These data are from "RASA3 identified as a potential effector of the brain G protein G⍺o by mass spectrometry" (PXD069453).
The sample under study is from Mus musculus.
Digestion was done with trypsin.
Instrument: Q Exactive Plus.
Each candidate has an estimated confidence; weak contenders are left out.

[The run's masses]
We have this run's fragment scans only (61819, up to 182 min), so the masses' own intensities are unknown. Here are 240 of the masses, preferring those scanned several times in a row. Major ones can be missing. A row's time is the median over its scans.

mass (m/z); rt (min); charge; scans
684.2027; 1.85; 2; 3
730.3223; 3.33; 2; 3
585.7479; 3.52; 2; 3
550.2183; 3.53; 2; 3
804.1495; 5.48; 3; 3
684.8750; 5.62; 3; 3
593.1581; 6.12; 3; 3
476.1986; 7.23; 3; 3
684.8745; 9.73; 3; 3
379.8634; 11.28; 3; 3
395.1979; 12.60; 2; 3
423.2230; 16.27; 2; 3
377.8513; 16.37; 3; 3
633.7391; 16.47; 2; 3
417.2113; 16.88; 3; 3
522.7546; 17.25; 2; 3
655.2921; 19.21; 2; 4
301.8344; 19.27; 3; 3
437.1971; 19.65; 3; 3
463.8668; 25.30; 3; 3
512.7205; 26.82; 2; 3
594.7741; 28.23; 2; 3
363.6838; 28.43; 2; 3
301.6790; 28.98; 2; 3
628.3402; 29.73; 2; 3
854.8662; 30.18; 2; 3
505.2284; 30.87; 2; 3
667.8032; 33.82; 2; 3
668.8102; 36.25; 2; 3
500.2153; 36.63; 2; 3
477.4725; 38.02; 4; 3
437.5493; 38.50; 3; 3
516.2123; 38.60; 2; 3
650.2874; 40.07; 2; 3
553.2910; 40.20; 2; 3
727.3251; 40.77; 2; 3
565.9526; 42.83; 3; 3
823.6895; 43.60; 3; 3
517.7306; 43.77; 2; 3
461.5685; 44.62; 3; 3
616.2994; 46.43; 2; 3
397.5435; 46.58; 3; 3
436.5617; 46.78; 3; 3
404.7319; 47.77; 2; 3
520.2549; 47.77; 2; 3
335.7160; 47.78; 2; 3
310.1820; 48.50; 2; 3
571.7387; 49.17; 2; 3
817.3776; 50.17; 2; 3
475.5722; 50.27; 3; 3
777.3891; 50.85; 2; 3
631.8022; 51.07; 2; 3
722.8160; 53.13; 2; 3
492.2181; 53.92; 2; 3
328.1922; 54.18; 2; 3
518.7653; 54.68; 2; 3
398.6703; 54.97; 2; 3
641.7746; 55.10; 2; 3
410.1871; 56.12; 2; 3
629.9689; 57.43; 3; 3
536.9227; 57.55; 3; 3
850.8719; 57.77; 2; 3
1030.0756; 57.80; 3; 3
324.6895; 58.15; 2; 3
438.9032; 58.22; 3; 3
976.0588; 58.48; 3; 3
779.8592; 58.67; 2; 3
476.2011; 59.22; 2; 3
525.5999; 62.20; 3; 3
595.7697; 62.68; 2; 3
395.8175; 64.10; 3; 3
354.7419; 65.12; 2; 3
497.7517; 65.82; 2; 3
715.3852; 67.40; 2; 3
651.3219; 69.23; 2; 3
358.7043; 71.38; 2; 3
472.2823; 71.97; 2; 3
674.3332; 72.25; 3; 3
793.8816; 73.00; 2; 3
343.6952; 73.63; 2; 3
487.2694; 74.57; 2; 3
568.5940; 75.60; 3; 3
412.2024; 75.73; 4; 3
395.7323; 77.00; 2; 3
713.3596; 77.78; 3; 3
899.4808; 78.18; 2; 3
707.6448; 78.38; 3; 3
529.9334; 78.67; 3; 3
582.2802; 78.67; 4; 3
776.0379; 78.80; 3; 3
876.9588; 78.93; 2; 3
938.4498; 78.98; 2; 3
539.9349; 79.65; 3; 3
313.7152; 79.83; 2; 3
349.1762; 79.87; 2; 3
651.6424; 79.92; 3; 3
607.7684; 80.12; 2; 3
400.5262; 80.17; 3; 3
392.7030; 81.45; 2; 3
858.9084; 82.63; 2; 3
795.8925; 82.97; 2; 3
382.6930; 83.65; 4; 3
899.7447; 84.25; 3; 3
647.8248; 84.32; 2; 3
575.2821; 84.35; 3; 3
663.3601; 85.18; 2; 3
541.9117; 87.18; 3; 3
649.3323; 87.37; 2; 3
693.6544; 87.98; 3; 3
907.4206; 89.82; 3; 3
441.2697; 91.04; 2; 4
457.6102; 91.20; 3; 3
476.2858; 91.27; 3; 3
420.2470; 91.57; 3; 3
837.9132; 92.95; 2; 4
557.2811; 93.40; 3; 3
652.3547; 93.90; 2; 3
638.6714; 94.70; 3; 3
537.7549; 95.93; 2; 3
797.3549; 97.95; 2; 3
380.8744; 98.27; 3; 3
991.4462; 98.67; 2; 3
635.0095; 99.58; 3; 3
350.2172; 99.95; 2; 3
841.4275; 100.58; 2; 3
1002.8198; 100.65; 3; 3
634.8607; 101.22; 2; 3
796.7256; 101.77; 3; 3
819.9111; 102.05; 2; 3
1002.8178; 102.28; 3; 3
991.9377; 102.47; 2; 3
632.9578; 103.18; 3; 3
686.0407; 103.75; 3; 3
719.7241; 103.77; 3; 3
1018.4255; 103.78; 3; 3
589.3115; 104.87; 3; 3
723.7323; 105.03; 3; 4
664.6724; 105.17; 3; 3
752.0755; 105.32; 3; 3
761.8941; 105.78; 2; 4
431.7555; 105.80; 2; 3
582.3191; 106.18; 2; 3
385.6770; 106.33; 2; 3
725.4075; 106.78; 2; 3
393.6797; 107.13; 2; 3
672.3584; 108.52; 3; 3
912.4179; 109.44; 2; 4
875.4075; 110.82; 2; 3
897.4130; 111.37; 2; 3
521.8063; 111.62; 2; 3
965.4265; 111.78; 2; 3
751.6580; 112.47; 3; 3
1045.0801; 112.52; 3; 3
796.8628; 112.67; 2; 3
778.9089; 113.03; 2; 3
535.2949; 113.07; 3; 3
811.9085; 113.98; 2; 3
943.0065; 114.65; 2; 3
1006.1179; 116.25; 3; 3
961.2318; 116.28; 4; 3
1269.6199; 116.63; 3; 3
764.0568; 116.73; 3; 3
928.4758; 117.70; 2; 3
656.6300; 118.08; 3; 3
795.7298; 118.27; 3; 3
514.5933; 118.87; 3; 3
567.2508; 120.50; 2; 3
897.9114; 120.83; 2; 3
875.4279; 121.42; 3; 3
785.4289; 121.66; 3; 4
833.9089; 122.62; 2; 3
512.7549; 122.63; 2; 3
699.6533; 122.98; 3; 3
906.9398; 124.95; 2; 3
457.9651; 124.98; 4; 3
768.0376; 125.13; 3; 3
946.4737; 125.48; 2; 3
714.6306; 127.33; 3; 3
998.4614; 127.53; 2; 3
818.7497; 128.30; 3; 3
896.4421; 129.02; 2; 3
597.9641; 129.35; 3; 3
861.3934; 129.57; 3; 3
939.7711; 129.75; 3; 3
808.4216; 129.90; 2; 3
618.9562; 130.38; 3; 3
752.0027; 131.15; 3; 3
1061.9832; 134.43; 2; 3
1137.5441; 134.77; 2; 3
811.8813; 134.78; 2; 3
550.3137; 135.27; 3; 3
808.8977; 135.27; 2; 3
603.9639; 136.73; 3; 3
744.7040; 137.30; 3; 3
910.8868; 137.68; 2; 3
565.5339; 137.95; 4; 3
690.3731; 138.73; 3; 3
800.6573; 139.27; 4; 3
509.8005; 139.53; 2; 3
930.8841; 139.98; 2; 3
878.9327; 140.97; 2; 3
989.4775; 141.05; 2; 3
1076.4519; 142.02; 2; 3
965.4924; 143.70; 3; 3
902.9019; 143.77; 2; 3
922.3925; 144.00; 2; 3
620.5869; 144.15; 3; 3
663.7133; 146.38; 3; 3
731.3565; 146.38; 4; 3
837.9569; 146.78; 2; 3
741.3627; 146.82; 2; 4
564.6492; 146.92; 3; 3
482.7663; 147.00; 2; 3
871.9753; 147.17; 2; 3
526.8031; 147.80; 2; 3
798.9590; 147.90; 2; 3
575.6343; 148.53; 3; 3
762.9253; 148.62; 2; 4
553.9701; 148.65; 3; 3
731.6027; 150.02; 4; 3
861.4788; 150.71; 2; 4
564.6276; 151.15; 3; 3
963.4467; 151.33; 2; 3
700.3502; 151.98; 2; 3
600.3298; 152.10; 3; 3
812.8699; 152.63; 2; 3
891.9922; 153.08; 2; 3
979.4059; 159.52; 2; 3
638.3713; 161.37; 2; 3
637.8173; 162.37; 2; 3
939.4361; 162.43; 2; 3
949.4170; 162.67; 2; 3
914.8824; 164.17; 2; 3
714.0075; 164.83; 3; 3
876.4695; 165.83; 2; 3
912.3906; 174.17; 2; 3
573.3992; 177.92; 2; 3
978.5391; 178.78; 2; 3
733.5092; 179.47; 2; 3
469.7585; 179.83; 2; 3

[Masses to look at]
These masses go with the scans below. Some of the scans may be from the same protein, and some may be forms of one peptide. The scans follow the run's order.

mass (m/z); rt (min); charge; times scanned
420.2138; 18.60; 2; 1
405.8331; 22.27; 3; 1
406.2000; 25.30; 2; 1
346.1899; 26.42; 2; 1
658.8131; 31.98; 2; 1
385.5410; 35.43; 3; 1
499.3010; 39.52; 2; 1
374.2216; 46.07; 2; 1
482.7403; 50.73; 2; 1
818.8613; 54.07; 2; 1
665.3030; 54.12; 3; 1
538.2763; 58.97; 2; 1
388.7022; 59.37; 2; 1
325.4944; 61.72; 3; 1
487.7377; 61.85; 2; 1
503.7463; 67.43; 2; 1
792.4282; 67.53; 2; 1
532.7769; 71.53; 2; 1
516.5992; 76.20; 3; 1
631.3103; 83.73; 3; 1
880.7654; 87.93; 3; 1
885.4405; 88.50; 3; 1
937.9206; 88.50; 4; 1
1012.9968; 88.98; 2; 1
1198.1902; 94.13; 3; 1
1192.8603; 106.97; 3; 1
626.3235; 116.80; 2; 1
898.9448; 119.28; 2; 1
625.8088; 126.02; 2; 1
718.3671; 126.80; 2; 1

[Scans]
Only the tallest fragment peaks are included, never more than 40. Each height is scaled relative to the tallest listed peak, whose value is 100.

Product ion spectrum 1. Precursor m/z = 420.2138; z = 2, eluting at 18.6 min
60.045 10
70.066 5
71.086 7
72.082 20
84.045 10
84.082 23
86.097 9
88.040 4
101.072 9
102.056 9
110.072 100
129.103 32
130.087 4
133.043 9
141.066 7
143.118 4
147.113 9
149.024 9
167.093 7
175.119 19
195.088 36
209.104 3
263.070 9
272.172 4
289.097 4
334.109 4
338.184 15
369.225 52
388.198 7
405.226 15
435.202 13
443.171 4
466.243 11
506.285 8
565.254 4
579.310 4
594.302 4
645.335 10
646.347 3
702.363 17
Match: HGPIC[Carbamidomethyl]QK - 0.99
Source protein: Zinc finger C2HC domain-containing protein 1A (Zc2hc1a, Q8BJH1)
Fragment annotation: 70.066 -> immonium P; 84.045 -> immonium Q-NH3; 84.082 -> immonium K-NH3; 86.097 -> immonium L/I; 101.072 -> immonium Q; 110.072 -> immonium H; 129.103 -> y1-H2O+; 130.087 -> y1-NH3+; 133.043 -> immonium C(cam); 147.113 -> y1+; 167.093 -> a2+; 195.088 -> b2+; 289.097 -> int. C[Carbamidomethyl]Q; 405.226 -> b4+; 435.202 -> y3+; 565.254 -> b5+; 645.335 -> y5+; 702.363 -> y6+

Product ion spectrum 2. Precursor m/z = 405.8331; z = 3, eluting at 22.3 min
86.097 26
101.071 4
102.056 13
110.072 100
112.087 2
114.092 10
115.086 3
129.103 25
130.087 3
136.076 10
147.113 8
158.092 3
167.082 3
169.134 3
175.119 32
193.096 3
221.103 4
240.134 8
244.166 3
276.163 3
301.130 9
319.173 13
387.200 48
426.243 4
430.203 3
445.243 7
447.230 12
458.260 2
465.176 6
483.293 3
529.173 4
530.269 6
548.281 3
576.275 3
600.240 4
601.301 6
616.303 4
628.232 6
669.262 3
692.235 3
Match: HM[Oxidation]EDYHPDR - 0.90
Source protein: Rho guanine nucleotide exchange factor 7 (Arhgef7, Q9ES28)
Fragment annotation: 102.056 -> immonium E; 110.072 -> immonium H; 112.087 -> immonium R-NH3; 136.076 -> immonium Y; 158.092 -> y1-NH3+; 175.119 -> y1+; 221.103 -> b2-CH4SO+; 301.130 -> int. YH; 387.200 -> y3+; 465.176 -> b4-CH4SO+; 529.173 -> b4+; 628.232 -> b5-CH4SO+; 692.235 -> b5+

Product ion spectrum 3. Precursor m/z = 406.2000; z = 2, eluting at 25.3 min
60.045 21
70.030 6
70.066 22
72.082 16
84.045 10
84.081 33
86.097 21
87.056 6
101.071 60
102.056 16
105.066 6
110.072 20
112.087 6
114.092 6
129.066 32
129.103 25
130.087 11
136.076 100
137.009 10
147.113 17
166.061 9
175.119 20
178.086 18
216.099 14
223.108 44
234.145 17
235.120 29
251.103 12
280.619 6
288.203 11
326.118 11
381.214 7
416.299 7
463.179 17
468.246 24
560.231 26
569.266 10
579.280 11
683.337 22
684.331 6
Match: GASQSFSK - 0.99
Source protein: Kinesin-like protein KIF21B (Kif21b, Q9QXL1)
Fragment annotation: 60.045 -> immonium S; 84.045 -> immonium Q-NH3; 84.081 -> immonium K-NH3; 101.071 -> a2+; 129.066 -> b2+; 129.103 -> y1-H2O+; 130.087 -> y1-NH3+; 147.113 -> y1+; 216.099 -> b3+; 234.145 -> y2+; 381.214 -> y3+; 468.246 -> y4+; 579.280 -> y5-NH3+; 683.337 -> y6+

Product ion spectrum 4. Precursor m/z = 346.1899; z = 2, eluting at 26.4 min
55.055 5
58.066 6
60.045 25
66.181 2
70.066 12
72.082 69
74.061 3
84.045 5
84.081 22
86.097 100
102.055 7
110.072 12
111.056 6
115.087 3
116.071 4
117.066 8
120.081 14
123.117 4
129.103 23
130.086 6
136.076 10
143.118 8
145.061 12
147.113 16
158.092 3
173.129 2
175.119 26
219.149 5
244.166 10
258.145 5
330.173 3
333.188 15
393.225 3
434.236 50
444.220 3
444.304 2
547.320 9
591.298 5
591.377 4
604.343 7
Match: SGLTSAR - 0.99
Source protein: Sorbin and SH3 domain-containing protein 1 (Sorbs1, Q62417)
Fragment annotation: 60.045 -> a1+; 74.061 -> immonium T; 86.097 -> immonium L/I; 117.066 -> a2+; 145.061 -> b2+; 158.092 -> y1-NH3+; 175.119 -> y1+; 258.145 -> b3+; 333.188 -> y3+; 434.236 -> y4+; 547.320 -> y5+; 604.343 -> y6+

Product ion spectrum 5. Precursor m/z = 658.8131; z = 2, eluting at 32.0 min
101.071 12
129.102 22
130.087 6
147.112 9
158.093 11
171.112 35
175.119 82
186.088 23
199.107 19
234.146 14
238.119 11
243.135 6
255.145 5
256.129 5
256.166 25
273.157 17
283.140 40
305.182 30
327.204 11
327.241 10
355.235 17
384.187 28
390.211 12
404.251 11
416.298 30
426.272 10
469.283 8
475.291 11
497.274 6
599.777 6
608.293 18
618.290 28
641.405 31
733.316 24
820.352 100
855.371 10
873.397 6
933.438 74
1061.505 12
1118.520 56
Match: TPGQLSDNNSRQ - 0.99
Source protein: Vacuolar protein sorting-associated protein 26B (Vps26b, Q8C0E2)
Fragment annotation: 101.071 -> immonium Q; 158.093 -> int. GQ-CO; 171.112 -> a2+; 186.088 -> int. GQ; 199.107 -> b2+; 238.119 -> b3-H2O+; 256.129 -> b3+; 283.140 -> int. PGQ; 384.187 -> b4+; 390.211 -> y3+; 497.274 -> b5+; 599.777 -> y11-NH3++; 608.293 -> y11++; 618.290 -> y5+; 733.316 -> y6+; 820.352 -> y7+; 933.438 -> y8+; 1061.505 -> y9+; 1118.520 -> y10+

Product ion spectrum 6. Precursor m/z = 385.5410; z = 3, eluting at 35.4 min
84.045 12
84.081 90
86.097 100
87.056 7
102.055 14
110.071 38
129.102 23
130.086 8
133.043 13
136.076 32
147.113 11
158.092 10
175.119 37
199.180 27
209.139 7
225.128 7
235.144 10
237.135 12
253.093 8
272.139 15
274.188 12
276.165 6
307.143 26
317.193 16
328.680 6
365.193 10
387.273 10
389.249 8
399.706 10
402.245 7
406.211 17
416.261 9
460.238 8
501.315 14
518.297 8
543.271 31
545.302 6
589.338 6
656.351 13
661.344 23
Match: KLDHC[Carbamidomethyl]NIVR - 0.99
Source protein: Glycogen synthase kinase-3 beta (Gsk3b, Q9WV60) (or a close relative)
Fragment annotation: 84.081 -> immonium K-NH3; 86.097 -> immonium L/I; 87.056 -> immonium N; 110.071 -> immonium H; 133.043 -> immonium C(cam); 158.092 -> y1-NH3+; 175.119 -> y1+; 274.188 -> y2+; 387.273 -> y3+; 399.706 -> y6++; 501.315 -> y4+; 661.344 -> y5+

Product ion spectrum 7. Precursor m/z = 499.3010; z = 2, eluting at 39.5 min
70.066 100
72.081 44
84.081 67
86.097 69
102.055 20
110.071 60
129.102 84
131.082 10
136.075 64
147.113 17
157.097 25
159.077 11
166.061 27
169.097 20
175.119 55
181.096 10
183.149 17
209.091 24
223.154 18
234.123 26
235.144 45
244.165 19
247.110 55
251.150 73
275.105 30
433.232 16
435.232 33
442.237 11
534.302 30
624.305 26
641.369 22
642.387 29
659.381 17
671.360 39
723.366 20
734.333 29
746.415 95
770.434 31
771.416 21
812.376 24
Match: KVVHVPYR - 0.99
Source protein: Kinesin-like protein KIF21B (Kif21b, Q9QXL1)
Fragment annotation: 70.066 -> immonium P; 72.081 -> immonium V; 84.081 -> immonium K-NH3; 110.071 -> immonium H; 136.075 -> immonium Y; 175.119 -> y1+; 435.232 -> y3+; 534.302 -> y4+; 671.360 -> y5+; 770.434 -> y6+

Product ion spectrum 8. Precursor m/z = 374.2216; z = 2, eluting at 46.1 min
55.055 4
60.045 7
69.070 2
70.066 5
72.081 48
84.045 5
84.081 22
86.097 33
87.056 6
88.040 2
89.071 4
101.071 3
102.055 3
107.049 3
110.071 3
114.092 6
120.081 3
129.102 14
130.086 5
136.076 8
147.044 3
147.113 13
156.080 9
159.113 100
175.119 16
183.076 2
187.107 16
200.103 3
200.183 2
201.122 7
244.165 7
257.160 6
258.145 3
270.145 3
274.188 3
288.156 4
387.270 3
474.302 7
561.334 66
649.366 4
Match: SVSSIVR - 0.99
Source protein: Kinesin-like protein KIF21B (Kif21b, Q9QXL1)
Fragment annotation: 60.045 -> a1+; 72.081 -> immonium V; 86.097 -> immonium L/I; 159.113 -> a2+; 175.119 -> y1+; 187.107 -> b2+; 201.122 -> int. SI; 257.160 -> y2-NH3+; 270.145 -> int. SSI-H2O; 274.188 -> y2+; 288.156 -> int. SSI; 387.270 -> y3+; 474.302 -> y4+; 561.334 -> y5+

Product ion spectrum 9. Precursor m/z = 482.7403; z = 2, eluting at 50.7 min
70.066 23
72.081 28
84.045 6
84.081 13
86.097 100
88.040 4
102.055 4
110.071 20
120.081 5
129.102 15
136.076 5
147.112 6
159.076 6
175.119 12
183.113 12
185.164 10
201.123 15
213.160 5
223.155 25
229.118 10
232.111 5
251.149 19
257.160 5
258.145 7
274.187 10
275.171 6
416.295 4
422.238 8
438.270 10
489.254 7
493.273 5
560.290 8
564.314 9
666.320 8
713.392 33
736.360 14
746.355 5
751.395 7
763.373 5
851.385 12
Match: LDGDAAFQK - 0.99
Source protein: Ankyrin-2 (Ank2, Q8C8R3)
Fragment annotation: 84.045 -> immonium Q-NH3; 84.081 -> immonium K-NH3; 86.097 -> immonium L/I; 88.040 -> immonium D; 120.081 -> immonium F; 129.102 -> y1-H2O+; 147.112 -> y1+; 201.123 -> a2+; 229.118 -> b2+; 257.160 -> y2-H2O+; 258.145 -> a3+; 275.171 -> y2+; 422.238 -> y3+; 493.273 -> y4+; 564.314 -> y5+; 736.360 -> y7+; 851.385 -> y8+

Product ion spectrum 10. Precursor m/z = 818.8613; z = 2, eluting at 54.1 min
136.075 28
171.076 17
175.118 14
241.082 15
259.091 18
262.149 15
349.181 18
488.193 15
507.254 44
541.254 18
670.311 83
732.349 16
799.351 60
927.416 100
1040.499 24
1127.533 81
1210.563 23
Match: SSSTM[Oxidation]SLQEYGTSSR - 0.99
Source protein: Sorbin and SH3 domain-containing protein 1 (Sorbs1, Q62417)
Fragment annotation: 136.075 -> immonium Y; 175.118 -> y1+; 262.149 -> y2+; 349.181 -> y3+; 507.254 -> y5+; 670.311 -> y6+; 799.351 -> y7+; 927.416 -> y8+; 1040.499 -> y9+; 1127.533 -> y10+; 1210.563 -> y11-CH4SO+

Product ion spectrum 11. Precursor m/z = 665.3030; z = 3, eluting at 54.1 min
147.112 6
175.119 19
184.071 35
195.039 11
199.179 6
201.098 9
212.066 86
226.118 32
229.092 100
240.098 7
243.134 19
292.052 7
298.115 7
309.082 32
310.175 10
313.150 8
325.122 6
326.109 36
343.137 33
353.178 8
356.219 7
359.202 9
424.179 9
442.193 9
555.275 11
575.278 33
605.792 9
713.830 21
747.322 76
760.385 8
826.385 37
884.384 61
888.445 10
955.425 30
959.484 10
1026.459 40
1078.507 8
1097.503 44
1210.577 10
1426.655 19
Match: NNNPQSELAAAHGDSESPR - 0.99
Source protein: Sorbin and SH3 domain-containing protein 1 (Sorbs1, Q62417)
Fragment annotation: 175.119 -> y1+; 201.098 -> a2+; 212.066 -> b2-NH3+; 226.118 -> int. PQ; 229.092 -> b2+; 243.134 -> int. EL; 313.150 -> int. PQS; 325.122 -> b3-H2O+; 326.109 -> b3-NH3+; 343.137 -> b3+; 359.202 -> y3+; 442.193 -> int. PQSE; 555.275 -> int. PQSEL; 575.278 -> y5+; 605.792 -> y12++; 713.830 -> y14++; 747.322 -> y7+; 826.385 -> y16++; 884.384 -> y8+; 955.425 -> y9+; 1026.459 -> y10+; 1097.503 -> y11+; 1210.577 -> y12+; 1426.655 -> y14+

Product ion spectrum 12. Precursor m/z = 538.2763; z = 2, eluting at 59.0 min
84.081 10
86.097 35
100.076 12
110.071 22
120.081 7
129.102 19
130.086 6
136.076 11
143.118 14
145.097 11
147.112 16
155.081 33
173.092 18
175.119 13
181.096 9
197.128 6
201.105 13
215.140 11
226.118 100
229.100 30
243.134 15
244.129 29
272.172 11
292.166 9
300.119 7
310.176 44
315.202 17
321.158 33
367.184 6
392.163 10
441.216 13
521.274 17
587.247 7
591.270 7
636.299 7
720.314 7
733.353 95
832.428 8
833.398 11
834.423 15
Match: ATAVPDSLC[Propionamide]K - 0.90
Source protein: Ankyrin-2 (Ank2, Q8C8R3)
Fragment annotation: 84.081 -> immonium K-NH3; 86.097 -> immonium L/I; 129.102 -> y1-H2O+; 130.086 -> y1-NH3+; 145.097 -> a2+; 147.112 -> y1+; 155.081 -> b2-H2O+; 173.092 -> b2+; 197.128 -> int. VP; 226.118 -> b3-H2O+; 244.129 -> b3+; 300.119 -> int. PDS; 321.158 -> y2+; 367.184 -> y6++; 521.274 -> y4+; 587.247 -> int. PDSLC[Propionamide]; 636.299 -> y5+; 733.353 -> y6+; 832.428 -> y7+

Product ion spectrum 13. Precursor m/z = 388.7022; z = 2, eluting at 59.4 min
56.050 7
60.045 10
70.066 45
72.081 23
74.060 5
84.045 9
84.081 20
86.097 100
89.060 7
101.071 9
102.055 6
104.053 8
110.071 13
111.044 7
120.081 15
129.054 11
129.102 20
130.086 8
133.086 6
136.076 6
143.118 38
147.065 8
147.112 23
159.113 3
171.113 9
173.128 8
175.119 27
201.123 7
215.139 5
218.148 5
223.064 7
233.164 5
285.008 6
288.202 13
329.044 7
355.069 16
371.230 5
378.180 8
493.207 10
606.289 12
Match: GLLDC[Carbamidomethyl]AK - 0.99
Source protein: Mitochondrial adenyl nucleotide antiporter SLC25A23 (Slc25a23, Q6GQS1)
Fragment annotation: 84.081 -> immonium K-NH3; 86.097 -> immonium L/I; 129.102 -> y1-H2O+; 130.086 -> y1-NH3+; 143.118 -> a2+; 147.112 -> y1+; 171.113 -> b2+; 201.123 -> y2-NH3+; 218.148 -> y2+; 378.180 -> y3+; 493.207 -> y4+; 606.289 -> y5+

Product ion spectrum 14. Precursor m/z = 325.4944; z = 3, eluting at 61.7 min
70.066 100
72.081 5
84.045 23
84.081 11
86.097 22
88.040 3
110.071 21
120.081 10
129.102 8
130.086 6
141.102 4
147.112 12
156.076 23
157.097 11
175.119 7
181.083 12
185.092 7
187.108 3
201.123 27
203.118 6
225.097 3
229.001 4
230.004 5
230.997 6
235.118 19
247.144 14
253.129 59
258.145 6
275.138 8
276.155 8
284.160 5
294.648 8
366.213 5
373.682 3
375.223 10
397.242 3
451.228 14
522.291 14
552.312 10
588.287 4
Match: DLASHFER - 0.99
Source protein: Sorbin and SH3 domain-containing protein 1 (Sorbs1, Q62417)
Fragment annotation: 84.045 -> immonium E-H2O; 86.097 -> immonium L/I; 88.040 -> a1+; 110.071 -> immonium H; 120.081 -> immonium F; 175.119 -> y1+; 201.123 -> a2+; 294.648 -> y4++; 373.682 -> y6++; 451.228 -> y3+; 588.287 -> y4+

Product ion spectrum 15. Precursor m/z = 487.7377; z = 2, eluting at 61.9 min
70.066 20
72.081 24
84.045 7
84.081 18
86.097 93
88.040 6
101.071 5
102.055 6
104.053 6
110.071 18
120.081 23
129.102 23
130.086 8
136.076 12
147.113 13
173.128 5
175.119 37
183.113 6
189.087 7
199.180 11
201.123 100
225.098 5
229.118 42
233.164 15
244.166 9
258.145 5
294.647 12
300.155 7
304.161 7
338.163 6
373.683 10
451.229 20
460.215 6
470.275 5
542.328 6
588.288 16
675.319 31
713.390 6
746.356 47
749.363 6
Same neutral mass as scan 14, at another charge and at about the same time. Shared peaks include that scan's y1+, y3+, y4+, y4++ and y6++.
Match: DLASHFER - 0.99
Source protein: Sorbin and SH3 domain-containing protein 1 (Sorbs1, Q62417)
Fragment annotation: 84.045 -> immonium E-H2O; 86.097 -> immonium L/I; 88.040 -> a1+; 102.055 -> immonium E; 110.071 -> immonium H; 120.081 -> immonium F; 175.119 -> y1+; 201.123 -> a2+; 225.098 -> int. SH; 229.118 -> b2+; 294.647 -> y4++; 300.155 -> b3+; 304.161 -> y2+; 338.163 -> y5++; 373.683 -> y6++; 451.229 -> y3+; 588.288 -> y4+; 675.319 -> y5+; 746.356 -> y6+

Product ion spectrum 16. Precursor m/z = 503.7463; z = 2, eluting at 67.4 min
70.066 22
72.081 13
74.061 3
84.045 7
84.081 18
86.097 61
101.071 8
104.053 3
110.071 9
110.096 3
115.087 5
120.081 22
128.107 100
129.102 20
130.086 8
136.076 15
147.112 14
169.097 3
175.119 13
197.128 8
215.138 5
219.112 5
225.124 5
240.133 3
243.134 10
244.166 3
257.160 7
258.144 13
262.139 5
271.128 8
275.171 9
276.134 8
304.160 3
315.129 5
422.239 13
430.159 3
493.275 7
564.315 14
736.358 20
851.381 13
Relative to scan 9, this peptide measures about 42.01 Da heavier. Shared peaks include that scan's y1+, y2+, y3+, y4+, y5+, y7+ and y8+. Moved by the same mass: that scan's b2+ to 271.128.
Match: [Acetyl]-LDGDAAFQK - 0.85; alternatively anything else - 0.15
Source protein: Ankyrin-2 (Ank2, Q8C8R3)
Fragment annotation: 84.045 -> immonium Q-NH3; 84.081 -> immonium K-NH3; 86.097 -> immonium L/I; 101.071 -> immonium Q; 120.081 -> immonium F; 128.107 -> a1+; 129.102 -> y1-H2O+; 130.086 -> y1-NH3+; 147.112 -> y1+; 219.112 -> int. AF; 243.134 -> a2+; 257.160 -> y2-H2O+; 258.144 -> y2-NH3+; 271.128 -> b2+; 275.171 -> y2+; 276.134 -> int. FQ; 315.129 -> int. GDAA; 422.239 -> y3+; 493.275 -> y4+; 564.315 -> y5+; 736.358 -> y7+; 851.381 -> y8+

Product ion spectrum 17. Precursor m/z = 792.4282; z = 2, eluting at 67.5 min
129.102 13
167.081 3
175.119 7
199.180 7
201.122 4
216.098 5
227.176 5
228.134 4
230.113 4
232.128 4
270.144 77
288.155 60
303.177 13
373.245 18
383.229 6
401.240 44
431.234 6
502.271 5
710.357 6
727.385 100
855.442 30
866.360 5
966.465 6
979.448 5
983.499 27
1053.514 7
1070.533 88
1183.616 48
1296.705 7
Match: SSLIISQQPQAQQR - 0.99
Source protein: a variant or close relative of Sorbin and SH3 domain-containing protein 1 (Sorbs1, Q62417)
Fragment annotation: 175.119 -> y1+; 199.180 -> int. LI-CO; 201.122 -> int. SL; 216.098 -> int. SQ; 227.176 -> int. LI; 270.144 -> b3-H2O+; 288.155 -> b3+; 303.177 -> y2+; 373.245 -> a4+; 383.229 -> b4-H2O+; 401.240 -> b4+; 431.234 -> y3+; 502.271 -> y4+; 710.357 -> y6-NH3+; 727.385 -> y6+; 855.442 -> y7+; 966.465 -> y8-NH3+; 983.499 -> y8+; 1053.514 -> y9-NH3+; 1070.533 -> y9+; 1183.616 -> y10+; 1296.705 -> y11+

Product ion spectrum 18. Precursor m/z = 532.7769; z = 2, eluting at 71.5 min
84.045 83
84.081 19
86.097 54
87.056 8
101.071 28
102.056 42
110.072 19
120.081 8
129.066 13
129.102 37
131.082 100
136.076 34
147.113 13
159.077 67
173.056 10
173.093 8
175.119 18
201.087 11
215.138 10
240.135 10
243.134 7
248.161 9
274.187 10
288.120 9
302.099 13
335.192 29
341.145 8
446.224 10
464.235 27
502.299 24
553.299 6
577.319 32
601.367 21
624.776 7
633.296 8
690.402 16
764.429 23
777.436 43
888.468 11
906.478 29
Match: SAESLLESTK - 0.99
Source protein: Sorbin and SH3 domain-containing protein 1 (Sorbs1, Q62417)
Fragment annotation: 84.045 -> immonium E-H2O; 84.081 -> immonium K-NH3; 86.097 -> immonium L/I; 102.056 -> immonium E; 129.102 -> y1-H2O+; 131.082 -> a2+; 147.113 -> y1+; 159.077 -> b2+; 173.093 -> int. AE-CO; 201.087 -> int. AE; 215.138 -> int. LE-CO; 243.134 -> int. LE; 248.161 -> y2+; 288.120 -> b3+; 335.192 -> y3+; 446.224 -> y4-H2O+; 464.235 -> y4+; 577.319 -> y5+; 690.402 -> y6+; 777.436 -> y7+; 888.468 -> y8-H2O+; 906.478 -> y8+

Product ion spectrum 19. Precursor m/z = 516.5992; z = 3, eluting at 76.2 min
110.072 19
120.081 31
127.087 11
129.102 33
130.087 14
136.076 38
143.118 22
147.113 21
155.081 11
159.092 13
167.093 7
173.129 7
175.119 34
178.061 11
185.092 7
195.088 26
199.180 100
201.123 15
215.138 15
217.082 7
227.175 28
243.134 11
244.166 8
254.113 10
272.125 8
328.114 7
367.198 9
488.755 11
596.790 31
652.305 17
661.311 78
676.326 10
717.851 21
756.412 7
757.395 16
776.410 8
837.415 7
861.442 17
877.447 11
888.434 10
Match: LLESEAMNESLRR - 0.90
Source protein: Kinesin-like protein KIF21B (Kif21b, Q9QXL1)
Fragment annotation: 173.129 -> int. SL-CO; 175.119 -> y1+; 199.180 -> a2+; 201.123 -> int. SL; 215.138 -> int. LE-CO; 217.082 -> int. ES; 227.175 -> b2+; 243.134 -> int. LE; 488.755 -> y8++; 596.790 -> y10++; 652.305 -> y11-H2O++; 661.311 -> y11++; 717.851 -> y12++; 756.412 -> y6-H2O+; 757.395 -> y6-NH3+; 888.434 -> y7-NH3+

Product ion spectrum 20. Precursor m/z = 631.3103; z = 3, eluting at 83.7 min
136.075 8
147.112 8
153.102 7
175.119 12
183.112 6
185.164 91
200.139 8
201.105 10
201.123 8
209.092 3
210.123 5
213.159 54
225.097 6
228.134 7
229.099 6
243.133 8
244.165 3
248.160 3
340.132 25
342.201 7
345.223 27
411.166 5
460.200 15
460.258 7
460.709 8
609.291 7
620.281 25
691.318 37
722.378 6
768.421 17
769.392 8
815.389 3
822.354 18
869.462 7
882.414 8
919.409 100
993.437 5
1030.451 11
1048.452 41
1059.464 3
Match: KRPEEELQC[Carbamidomethyl]LEMTTK - 0.90
Source protein: Leucine rich repeat containing 7 (Lrrc7, A0A571BEA5)
Fragment annotation: 147.112 -> y1+; 248.160 -> y2+; 609.291 -> y5+; 691.318 -> y11++; 722.378 -> y6+; 769.392 -> b6+; 882.414 -> y7+; 993.437 -> y8-NH3+

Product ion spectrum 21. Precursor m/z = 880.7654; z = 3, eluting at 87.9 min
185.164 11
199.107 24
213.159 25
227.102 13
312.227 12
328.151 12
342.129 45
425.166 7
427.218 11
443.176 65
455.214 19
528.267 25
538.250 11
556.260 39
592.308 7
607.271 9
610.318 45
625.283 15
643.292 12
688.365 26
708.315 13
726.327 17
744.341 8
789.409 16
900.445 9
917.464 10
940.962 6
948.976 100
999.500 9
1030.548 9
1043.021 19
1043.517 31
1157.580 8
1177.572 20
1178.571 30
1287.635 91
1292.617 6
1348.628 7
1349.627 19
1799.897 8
Match: TPEDISTPPEGTKPC[Carbamidomethyl]LQTPVTSER - 0.99
Source protein: Ankyrin-2 (Ank2, Q8C8R3)
Fragment annotation: 199.107 -> b2+; 227.102 -> int. PE; 328.151 -> b3+; 342.129 -> int. PED; 425.166 -> b4-H2O+; 443.176 -> b4+; 455.214 -> int. PEDI; 528.267 -> a5+; 538.250 -> b5-H2O+; 556.260 -> b5+; 610.318 -> int. PPEGTK; 625.283 -> b6-H2O+; 643.292 -> b6+; 688.365 -> y6+; 726.327 -> b7-H2O+; 744.341 -> b7+; 789.409 -> y7+; 900.445 -> y16++; 917.464 -> y8+; 948.976 -> y17++; 999.500 -> y18++; 1030.548 -> y9+; 1043.021 -> y19++; 1043.517 -> y19++ isotope; 1287.635 -> y11+; 1799.897 -> y16+

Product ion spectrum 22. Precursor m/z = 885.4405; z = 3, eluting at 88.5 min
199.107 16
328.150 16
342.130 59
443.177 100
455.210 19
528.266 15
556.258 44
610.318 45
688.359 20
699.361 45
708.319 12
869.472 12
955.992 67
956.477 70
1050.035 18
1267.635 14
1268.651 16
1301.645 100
Match: TPEDISTPPEGTKPC[Propionamide]LQTPVTSER - 0.35; alternatively anything else - 0.65
Source protein: Ankyrin-2 (Ank2, Q8C8R3), if the peptide is right
Fragment annotation: 199.107 -> b2+; 328.150 -> b3+; 342.130 -> int. PED; 443.177 -> b4+; 455.210 -> int. PEDI; 528.266 -> a5+; 556.258 -> b5+; 610.318 -> int. PPEGTK; 688.359 -> y6+; 955.992 -> y17++; 1050.035 -> y19++; 1301.645 -> y11+

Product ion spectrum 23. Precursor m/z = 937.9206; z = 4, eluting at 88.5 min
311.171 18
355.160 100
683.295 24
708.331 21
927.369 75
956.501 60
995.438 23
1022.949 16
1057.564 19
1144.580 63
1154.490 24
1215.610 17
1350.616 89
Match: RYVSSDGTEKEEVTMQGM[Oxidation]PQEPVNIEDGDNYSK - 0.30; alternatively RYVSSDGTEKEEVTM[Oxidation]QGMPQEPVNIEDGDNYSK - 0.30; alternatively anything else - 0.40
Source protein: Ankyrin-2 (Ank2, Q8C8R3), if the peptide is right
Fragment annotation (best match): 311.171 -> int. PVN; 355.160 -> int. PQE; 683.295 -> y6+; 708.331 -> b6+; 927.369 -> y8+; 995.438 -> b9+; 1022.949 -> b18++; 1154.490 -> y10+; 1350.616 -> y12+

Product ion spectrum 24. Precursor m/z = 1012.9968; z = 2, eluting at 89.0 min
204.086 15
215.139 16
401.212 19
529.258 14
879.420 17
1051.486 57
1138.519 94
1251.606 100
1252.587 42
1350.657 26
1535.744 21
Match: TLTSSGQVISGDAC[Carbamidomethyl]IATSTR - 0.90
Source protein: Kinesin-like protein KIF21B (Kif21b, Q9QXL1)
Fragment annotation: 215.139 -> b2+; 529.258 -> b6-H2O+; 879.420 -> y8+; 1051.486 -> y10+; 1138.519 -> y11+; 1251.606 -> y12+; 1350.657 -> y13+; 1535.744 -> y15+

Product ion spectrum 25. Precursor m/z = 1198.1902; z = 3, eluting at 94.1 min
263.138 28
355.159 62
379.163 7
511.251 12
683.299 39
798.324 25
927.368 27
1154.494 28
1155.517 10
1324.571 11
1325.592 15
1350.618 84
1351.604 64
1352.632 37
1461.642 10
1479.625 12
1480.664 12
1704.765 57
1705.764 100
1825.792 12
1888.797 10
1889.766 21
Match: YVSSDGTEKEEVTM[Oxidation]QGMPQEPVNIEDGDNYSK - 0.55; alternatively YVSSDGTEKEEVTMQGM[Oxidation]PQEPVNIEDGDNYSK - 0.35
Source protein: Ankyrin-2 (Ank2, Q8C8R3)
Fragment annotation (best match): 263.138 -> b2+; 355.159 -> int. PQE; 511.251 -> y4+; 683.299 -> y6+; 798.324 -> y7+; 927.368 -> y8+; 1154.494 -> y10+; 1350.618 -> y12+; 1461.642 -> y13-H2O+; 1704.765 -> y15+; 1705.764 -> y15+ isotope; 1888.797 -> b17+

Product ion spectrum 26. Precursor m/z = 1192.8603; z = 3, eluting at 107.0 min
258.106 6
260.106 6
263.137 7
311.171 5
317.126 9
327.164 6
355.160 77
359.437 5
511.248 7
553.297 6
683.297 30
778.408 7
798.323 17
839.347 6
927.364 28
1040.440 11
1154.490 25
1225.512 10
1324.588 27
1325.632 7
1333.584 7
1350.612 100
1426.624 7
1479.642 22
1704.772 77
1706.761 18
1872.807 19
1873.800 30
Match: YVSSDGTEKEEVTMQGMPQEPVNIEDGDNYSK - 0.90
Source protein: Ankyrin-2 (Ank2, Q8C8R3)
Fragment annotation: 258.106 -> int. QE; 260.106 -> int. MQ; 263.137 -> b2+; 311.171 -> int. PVN; 317.126 -> int. MQG; 355.160 -> int. PQE; 511.248 -> y4+; 553.297 -> int. PVNIE; 683.297 -> y6+; 798.323 -> y7+; 839.347 -> b8+; 927.364 -> y8+; 1040.440 -> y9+; 1154.490 -> y10+; 1225.512 -> b11+; 1324.588 -> b12+; 1333.584 -> y12-NH3+; 1350.612 -> y12+; 1479.642 -> y13+; 1704.772 -> y15+; 1872.807 -> b17+; 1873.800 -> b17+ isotope

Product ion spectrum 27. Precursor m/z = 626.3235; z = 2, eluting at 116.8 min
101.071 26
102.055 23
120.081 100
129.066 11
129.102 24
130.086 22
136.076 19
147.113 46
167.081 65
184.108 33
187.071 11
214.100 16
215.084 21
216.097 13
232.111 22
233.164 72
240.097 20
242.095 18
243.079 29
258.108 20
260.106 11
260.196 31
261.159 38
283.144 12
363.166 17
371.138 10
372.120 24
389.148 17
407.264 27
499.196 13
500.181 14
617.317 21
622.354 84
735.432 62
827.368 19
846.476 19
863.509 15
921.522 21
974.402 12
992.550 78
Match: QMEQISQFLK - 0.99
Source protein: Transgelin-3 (Tagln3, Q9R1Q8)
Fragment annotation: 101.071 -> a1+; 102.055 -> immonium E; 120.081 -> immonium F; 129.102 -> y1-H2O+; 130.086 -> y1-NH3+; 147.113 -> y1+; 216.097 -> int. SQ; 232.111 -> a2+; 233.164 -> int. FL-CO; 240.097 -> int. EQ-H2O; 242.095 -> b2-H2O+; 243.079 -> b2-NH3+; 258.108 -> int. EQ; 260.106 -> b2+; 260.196 -> y2+; 261.159 -> int. FL; 363.166 -> int. SQF; 371.138 -> b3-H2O+; 372.120 -> b3-NH3+; 389.148 -> b3+; 407.264 -> y3+; 499.196 -> b4-H2O+; 500.181 -> b4-NH3+; 617.317 -> parent-H2O++; 622.354 -> y5+; 735.432 -> y6+; 827.368 -> b7-H2O+; 846.476 -> y7-NH3+

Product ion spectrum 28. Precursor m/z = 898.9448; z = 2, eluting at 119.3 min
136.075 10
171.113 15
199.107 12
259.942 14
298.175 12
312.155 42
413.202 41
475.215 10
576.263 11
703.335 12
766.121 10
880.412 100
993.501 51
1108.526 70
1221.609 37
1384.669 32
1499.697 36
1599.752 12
Match: TPVDYIDLPYSSSPSR - 0.90
Source protein: Sorbin and SH3 domain-containing protein 1 (Sorbs1, Q62417)
Fragment annotation: 136.075 -> immonium Y; 171.113 -> a2+; 199.107 -> b2+; 298.175 -> b3+; 312.155 -> int. PVD; 413.202 -> b4+; 475.215 -> int. PVDY; 576.263 -> b5+; 880.412 -> y8+; 993.501 -> y9+; 1108.526 -> y10+; 1221.609 -> y11+; 1384.669 -> y12+; 1499.697 -> y13+

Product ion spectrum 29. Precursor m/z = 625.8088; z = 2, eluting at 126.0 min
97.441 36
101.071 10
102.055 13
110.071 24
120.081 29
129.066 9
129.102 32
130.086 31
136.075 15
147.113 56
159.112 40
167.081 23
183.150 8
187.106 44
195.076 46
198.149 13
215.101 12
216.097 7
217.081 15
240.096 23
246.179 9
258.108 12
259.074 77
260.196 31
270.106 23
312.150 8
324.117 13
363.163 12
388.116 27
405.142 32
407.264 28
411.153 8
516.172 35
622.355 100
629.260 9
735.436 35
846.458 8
Relative to scan 27, the neutral mass is about 1.03 Da lighter. Shared peaks include that scan's y1+, y2+, y3+, y5+ and y6+. Shifted by that mass: that scan's b2+ to 259.074, b3+ to 388.116.
Match: [Gln->pyro-Glu]-QM[Oxidation]EQISQFLK - 0.99
Source protein: Transgelin-3 (Tagln3, Q9R1Q8)
Fragment annotation: 101.071 -> immonium Q; 102.055 -> immonium E; 120.081 -> immonium F; 129.102 -> y1-H2O+; 130.086 -> y1-NH3+; 147.113 -> y1+; 195.076 -> b2-CH4SO+; 216.097 -> int. SQ; 240.096 -> int. EQ-H2O; 258.108 -> int. EQ; 259.074 -> b2+; 260.196 -> y2+; 324.117 -> b3-CH4SO+; 363.163 -> int. SQF; 388.116 -> b3+; 405.142 -> int. M[Oxidation]EQ; 407.264 -> y3+; 516.172 -> b4+; 622.355 -> y5+; 629.260 -> b5+; 735.436 -> y6+

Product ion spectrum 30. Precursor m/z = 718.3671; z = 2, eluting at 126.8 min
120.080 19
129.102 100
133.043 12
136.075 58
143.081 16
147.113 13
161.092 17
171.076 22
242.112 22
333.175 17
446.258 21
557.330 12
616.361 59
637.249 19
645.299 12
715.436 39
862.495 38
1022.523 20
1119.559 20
Match: TSAGPC[Carbamidomethyl]FVGLLGEK - 0.99
Source protein: NACHT and WD repeat domain-containing protein 2 (Nwd2, Q6P5U7)
Fragment annotation: 120.080 -> immonium F; 129.102 -> y1-H2O+; 133.043 -> immonium C(cam); 147.113 -> y1+; 161.092 -> a2+; 171.076 -> b2-H2O+; 242.112 -> b3-H2O+; 333.175 -> y3+; 446.258 -> y4+; 616.361 -> y6+; 715.436 -> y7+; 862.495 -> y8+; 1022.523 -> y9+; 1119.559 -> y10+

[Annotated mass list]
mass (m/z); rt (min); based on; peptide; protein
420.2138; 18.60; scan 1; HGPIC[Carbamidomethyl]QK; Zc2hc1a
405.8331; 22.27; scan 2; HM[Oxidation]EDYHPDR; Arhgef7
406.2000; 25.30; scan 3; GASQSFSK; Kif21b
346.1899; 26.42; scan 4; SGLTSAR; Sorbs1
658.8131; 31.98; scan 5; TPGQLSDNNSRQ; Vps26b
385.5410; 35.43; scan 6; KLDHC[Carbamidomethyl]NIVR; Gsk3b (or a close relative)
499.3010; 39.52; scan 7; KVVHVPYR; Kif21b
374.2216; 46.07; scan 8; SVSSIVR; Kif21b
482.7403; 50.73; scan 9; LDGDAAFQK; Ank2
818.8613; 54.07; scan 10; SSSTM[Oxidation]SLQEYGTSSR; Sorbs1
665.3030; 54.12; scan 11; NNNPQSELAAAHGDSESPR; Sorbs1
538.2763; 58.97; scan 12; ATAVPDSLC[Propionamide]K; Ank2
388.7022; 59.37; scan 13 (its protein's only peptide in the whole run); GLLDC[Carbamidomethyl]AK; Slc25a23 (rests on one peptide)
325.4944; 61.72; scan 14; DLASHFER; Sorbs1
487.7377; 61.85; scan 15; DLASHFER; Sorbs1
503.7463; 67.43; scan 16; [Acetyl]-LDGDAAFQK; Ank2
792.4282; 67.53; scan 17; SSLIISQQPQAQQR; a variant or close relative of Sorbs1
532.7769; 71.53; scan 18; SAESLLESTK; Sorbs1
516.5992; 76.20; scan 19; LLESEAMNESLRR; Kif21b
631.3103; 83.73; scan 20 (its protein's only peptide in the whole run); KRPEEELQC[Carbamidomethyl]LEMTTK; Lrrc7 (rests on one peptide)
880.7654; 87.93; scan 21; TPEDISTPPEGTKPC[Carbamidomethyl]LQTPVTSER; Ank2
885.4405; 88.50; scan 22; TPEDISTPPEGTKPC[Propionamide]LQTPVTSER (only a guess); Ank2, if the peptide is right
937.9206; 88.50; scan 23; RYVSSDGTEKEEVTMQGM[Oxidation]PQEPVNIEDGDNYSK (only a guess); Ank2, if the peptide is right
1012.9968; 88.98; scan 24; TLTSSGQVISGDAC[Carbamidomethyl]IATSTR; Kif21b
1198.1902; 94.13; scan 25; YVSSDGTEKEEVTM[Oxidation]QGMPQEPVNIEDGDNYSK (site uncertain); Ank2
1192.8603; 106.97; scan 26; YVSSDGTEKEEVTMQGMPQEPVNIEDGDNYSK; Ank2
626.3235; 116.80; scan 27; QMEQISQFLK; Tagln3
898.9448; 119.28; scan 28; TPVDYIDLPYSSSPSR; Sorbs1
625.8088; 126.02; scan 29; [Gln->pyro-Glu]-QM[Oxidation]EQISQFLK; Tagln3
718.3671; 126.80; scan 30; TSAGPC[Carbamidomethyl]FVGLLGEK; Nwd2

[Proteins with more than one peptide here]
- Scans 3, 7, 8, 19 and 24: 5 peptides of Kinesin-like protein KIF21B (Kif21b, Q9QXL1). These scans cover residues 317-324, 493-505, 866-872, 904-911 and 1387-1406 of its 1668 residues.
- Scans 4, 10, 11, 14, 15, 17, 18 and 28: 7 peptides of Sorbin and SH3 domain-containing protein 1 (Sorbs1, Q62417) or of its close relatives.
- Scans 9, 12, 16, 21, 25 and 26: 4 peptides of Ankyrin-2 (Ank2, Q8C8R3). These scans cover residues 3729-3762, 3803-3811 and 3848-3879 of its 3898 residues. Scans 22 and 23 may belong here too.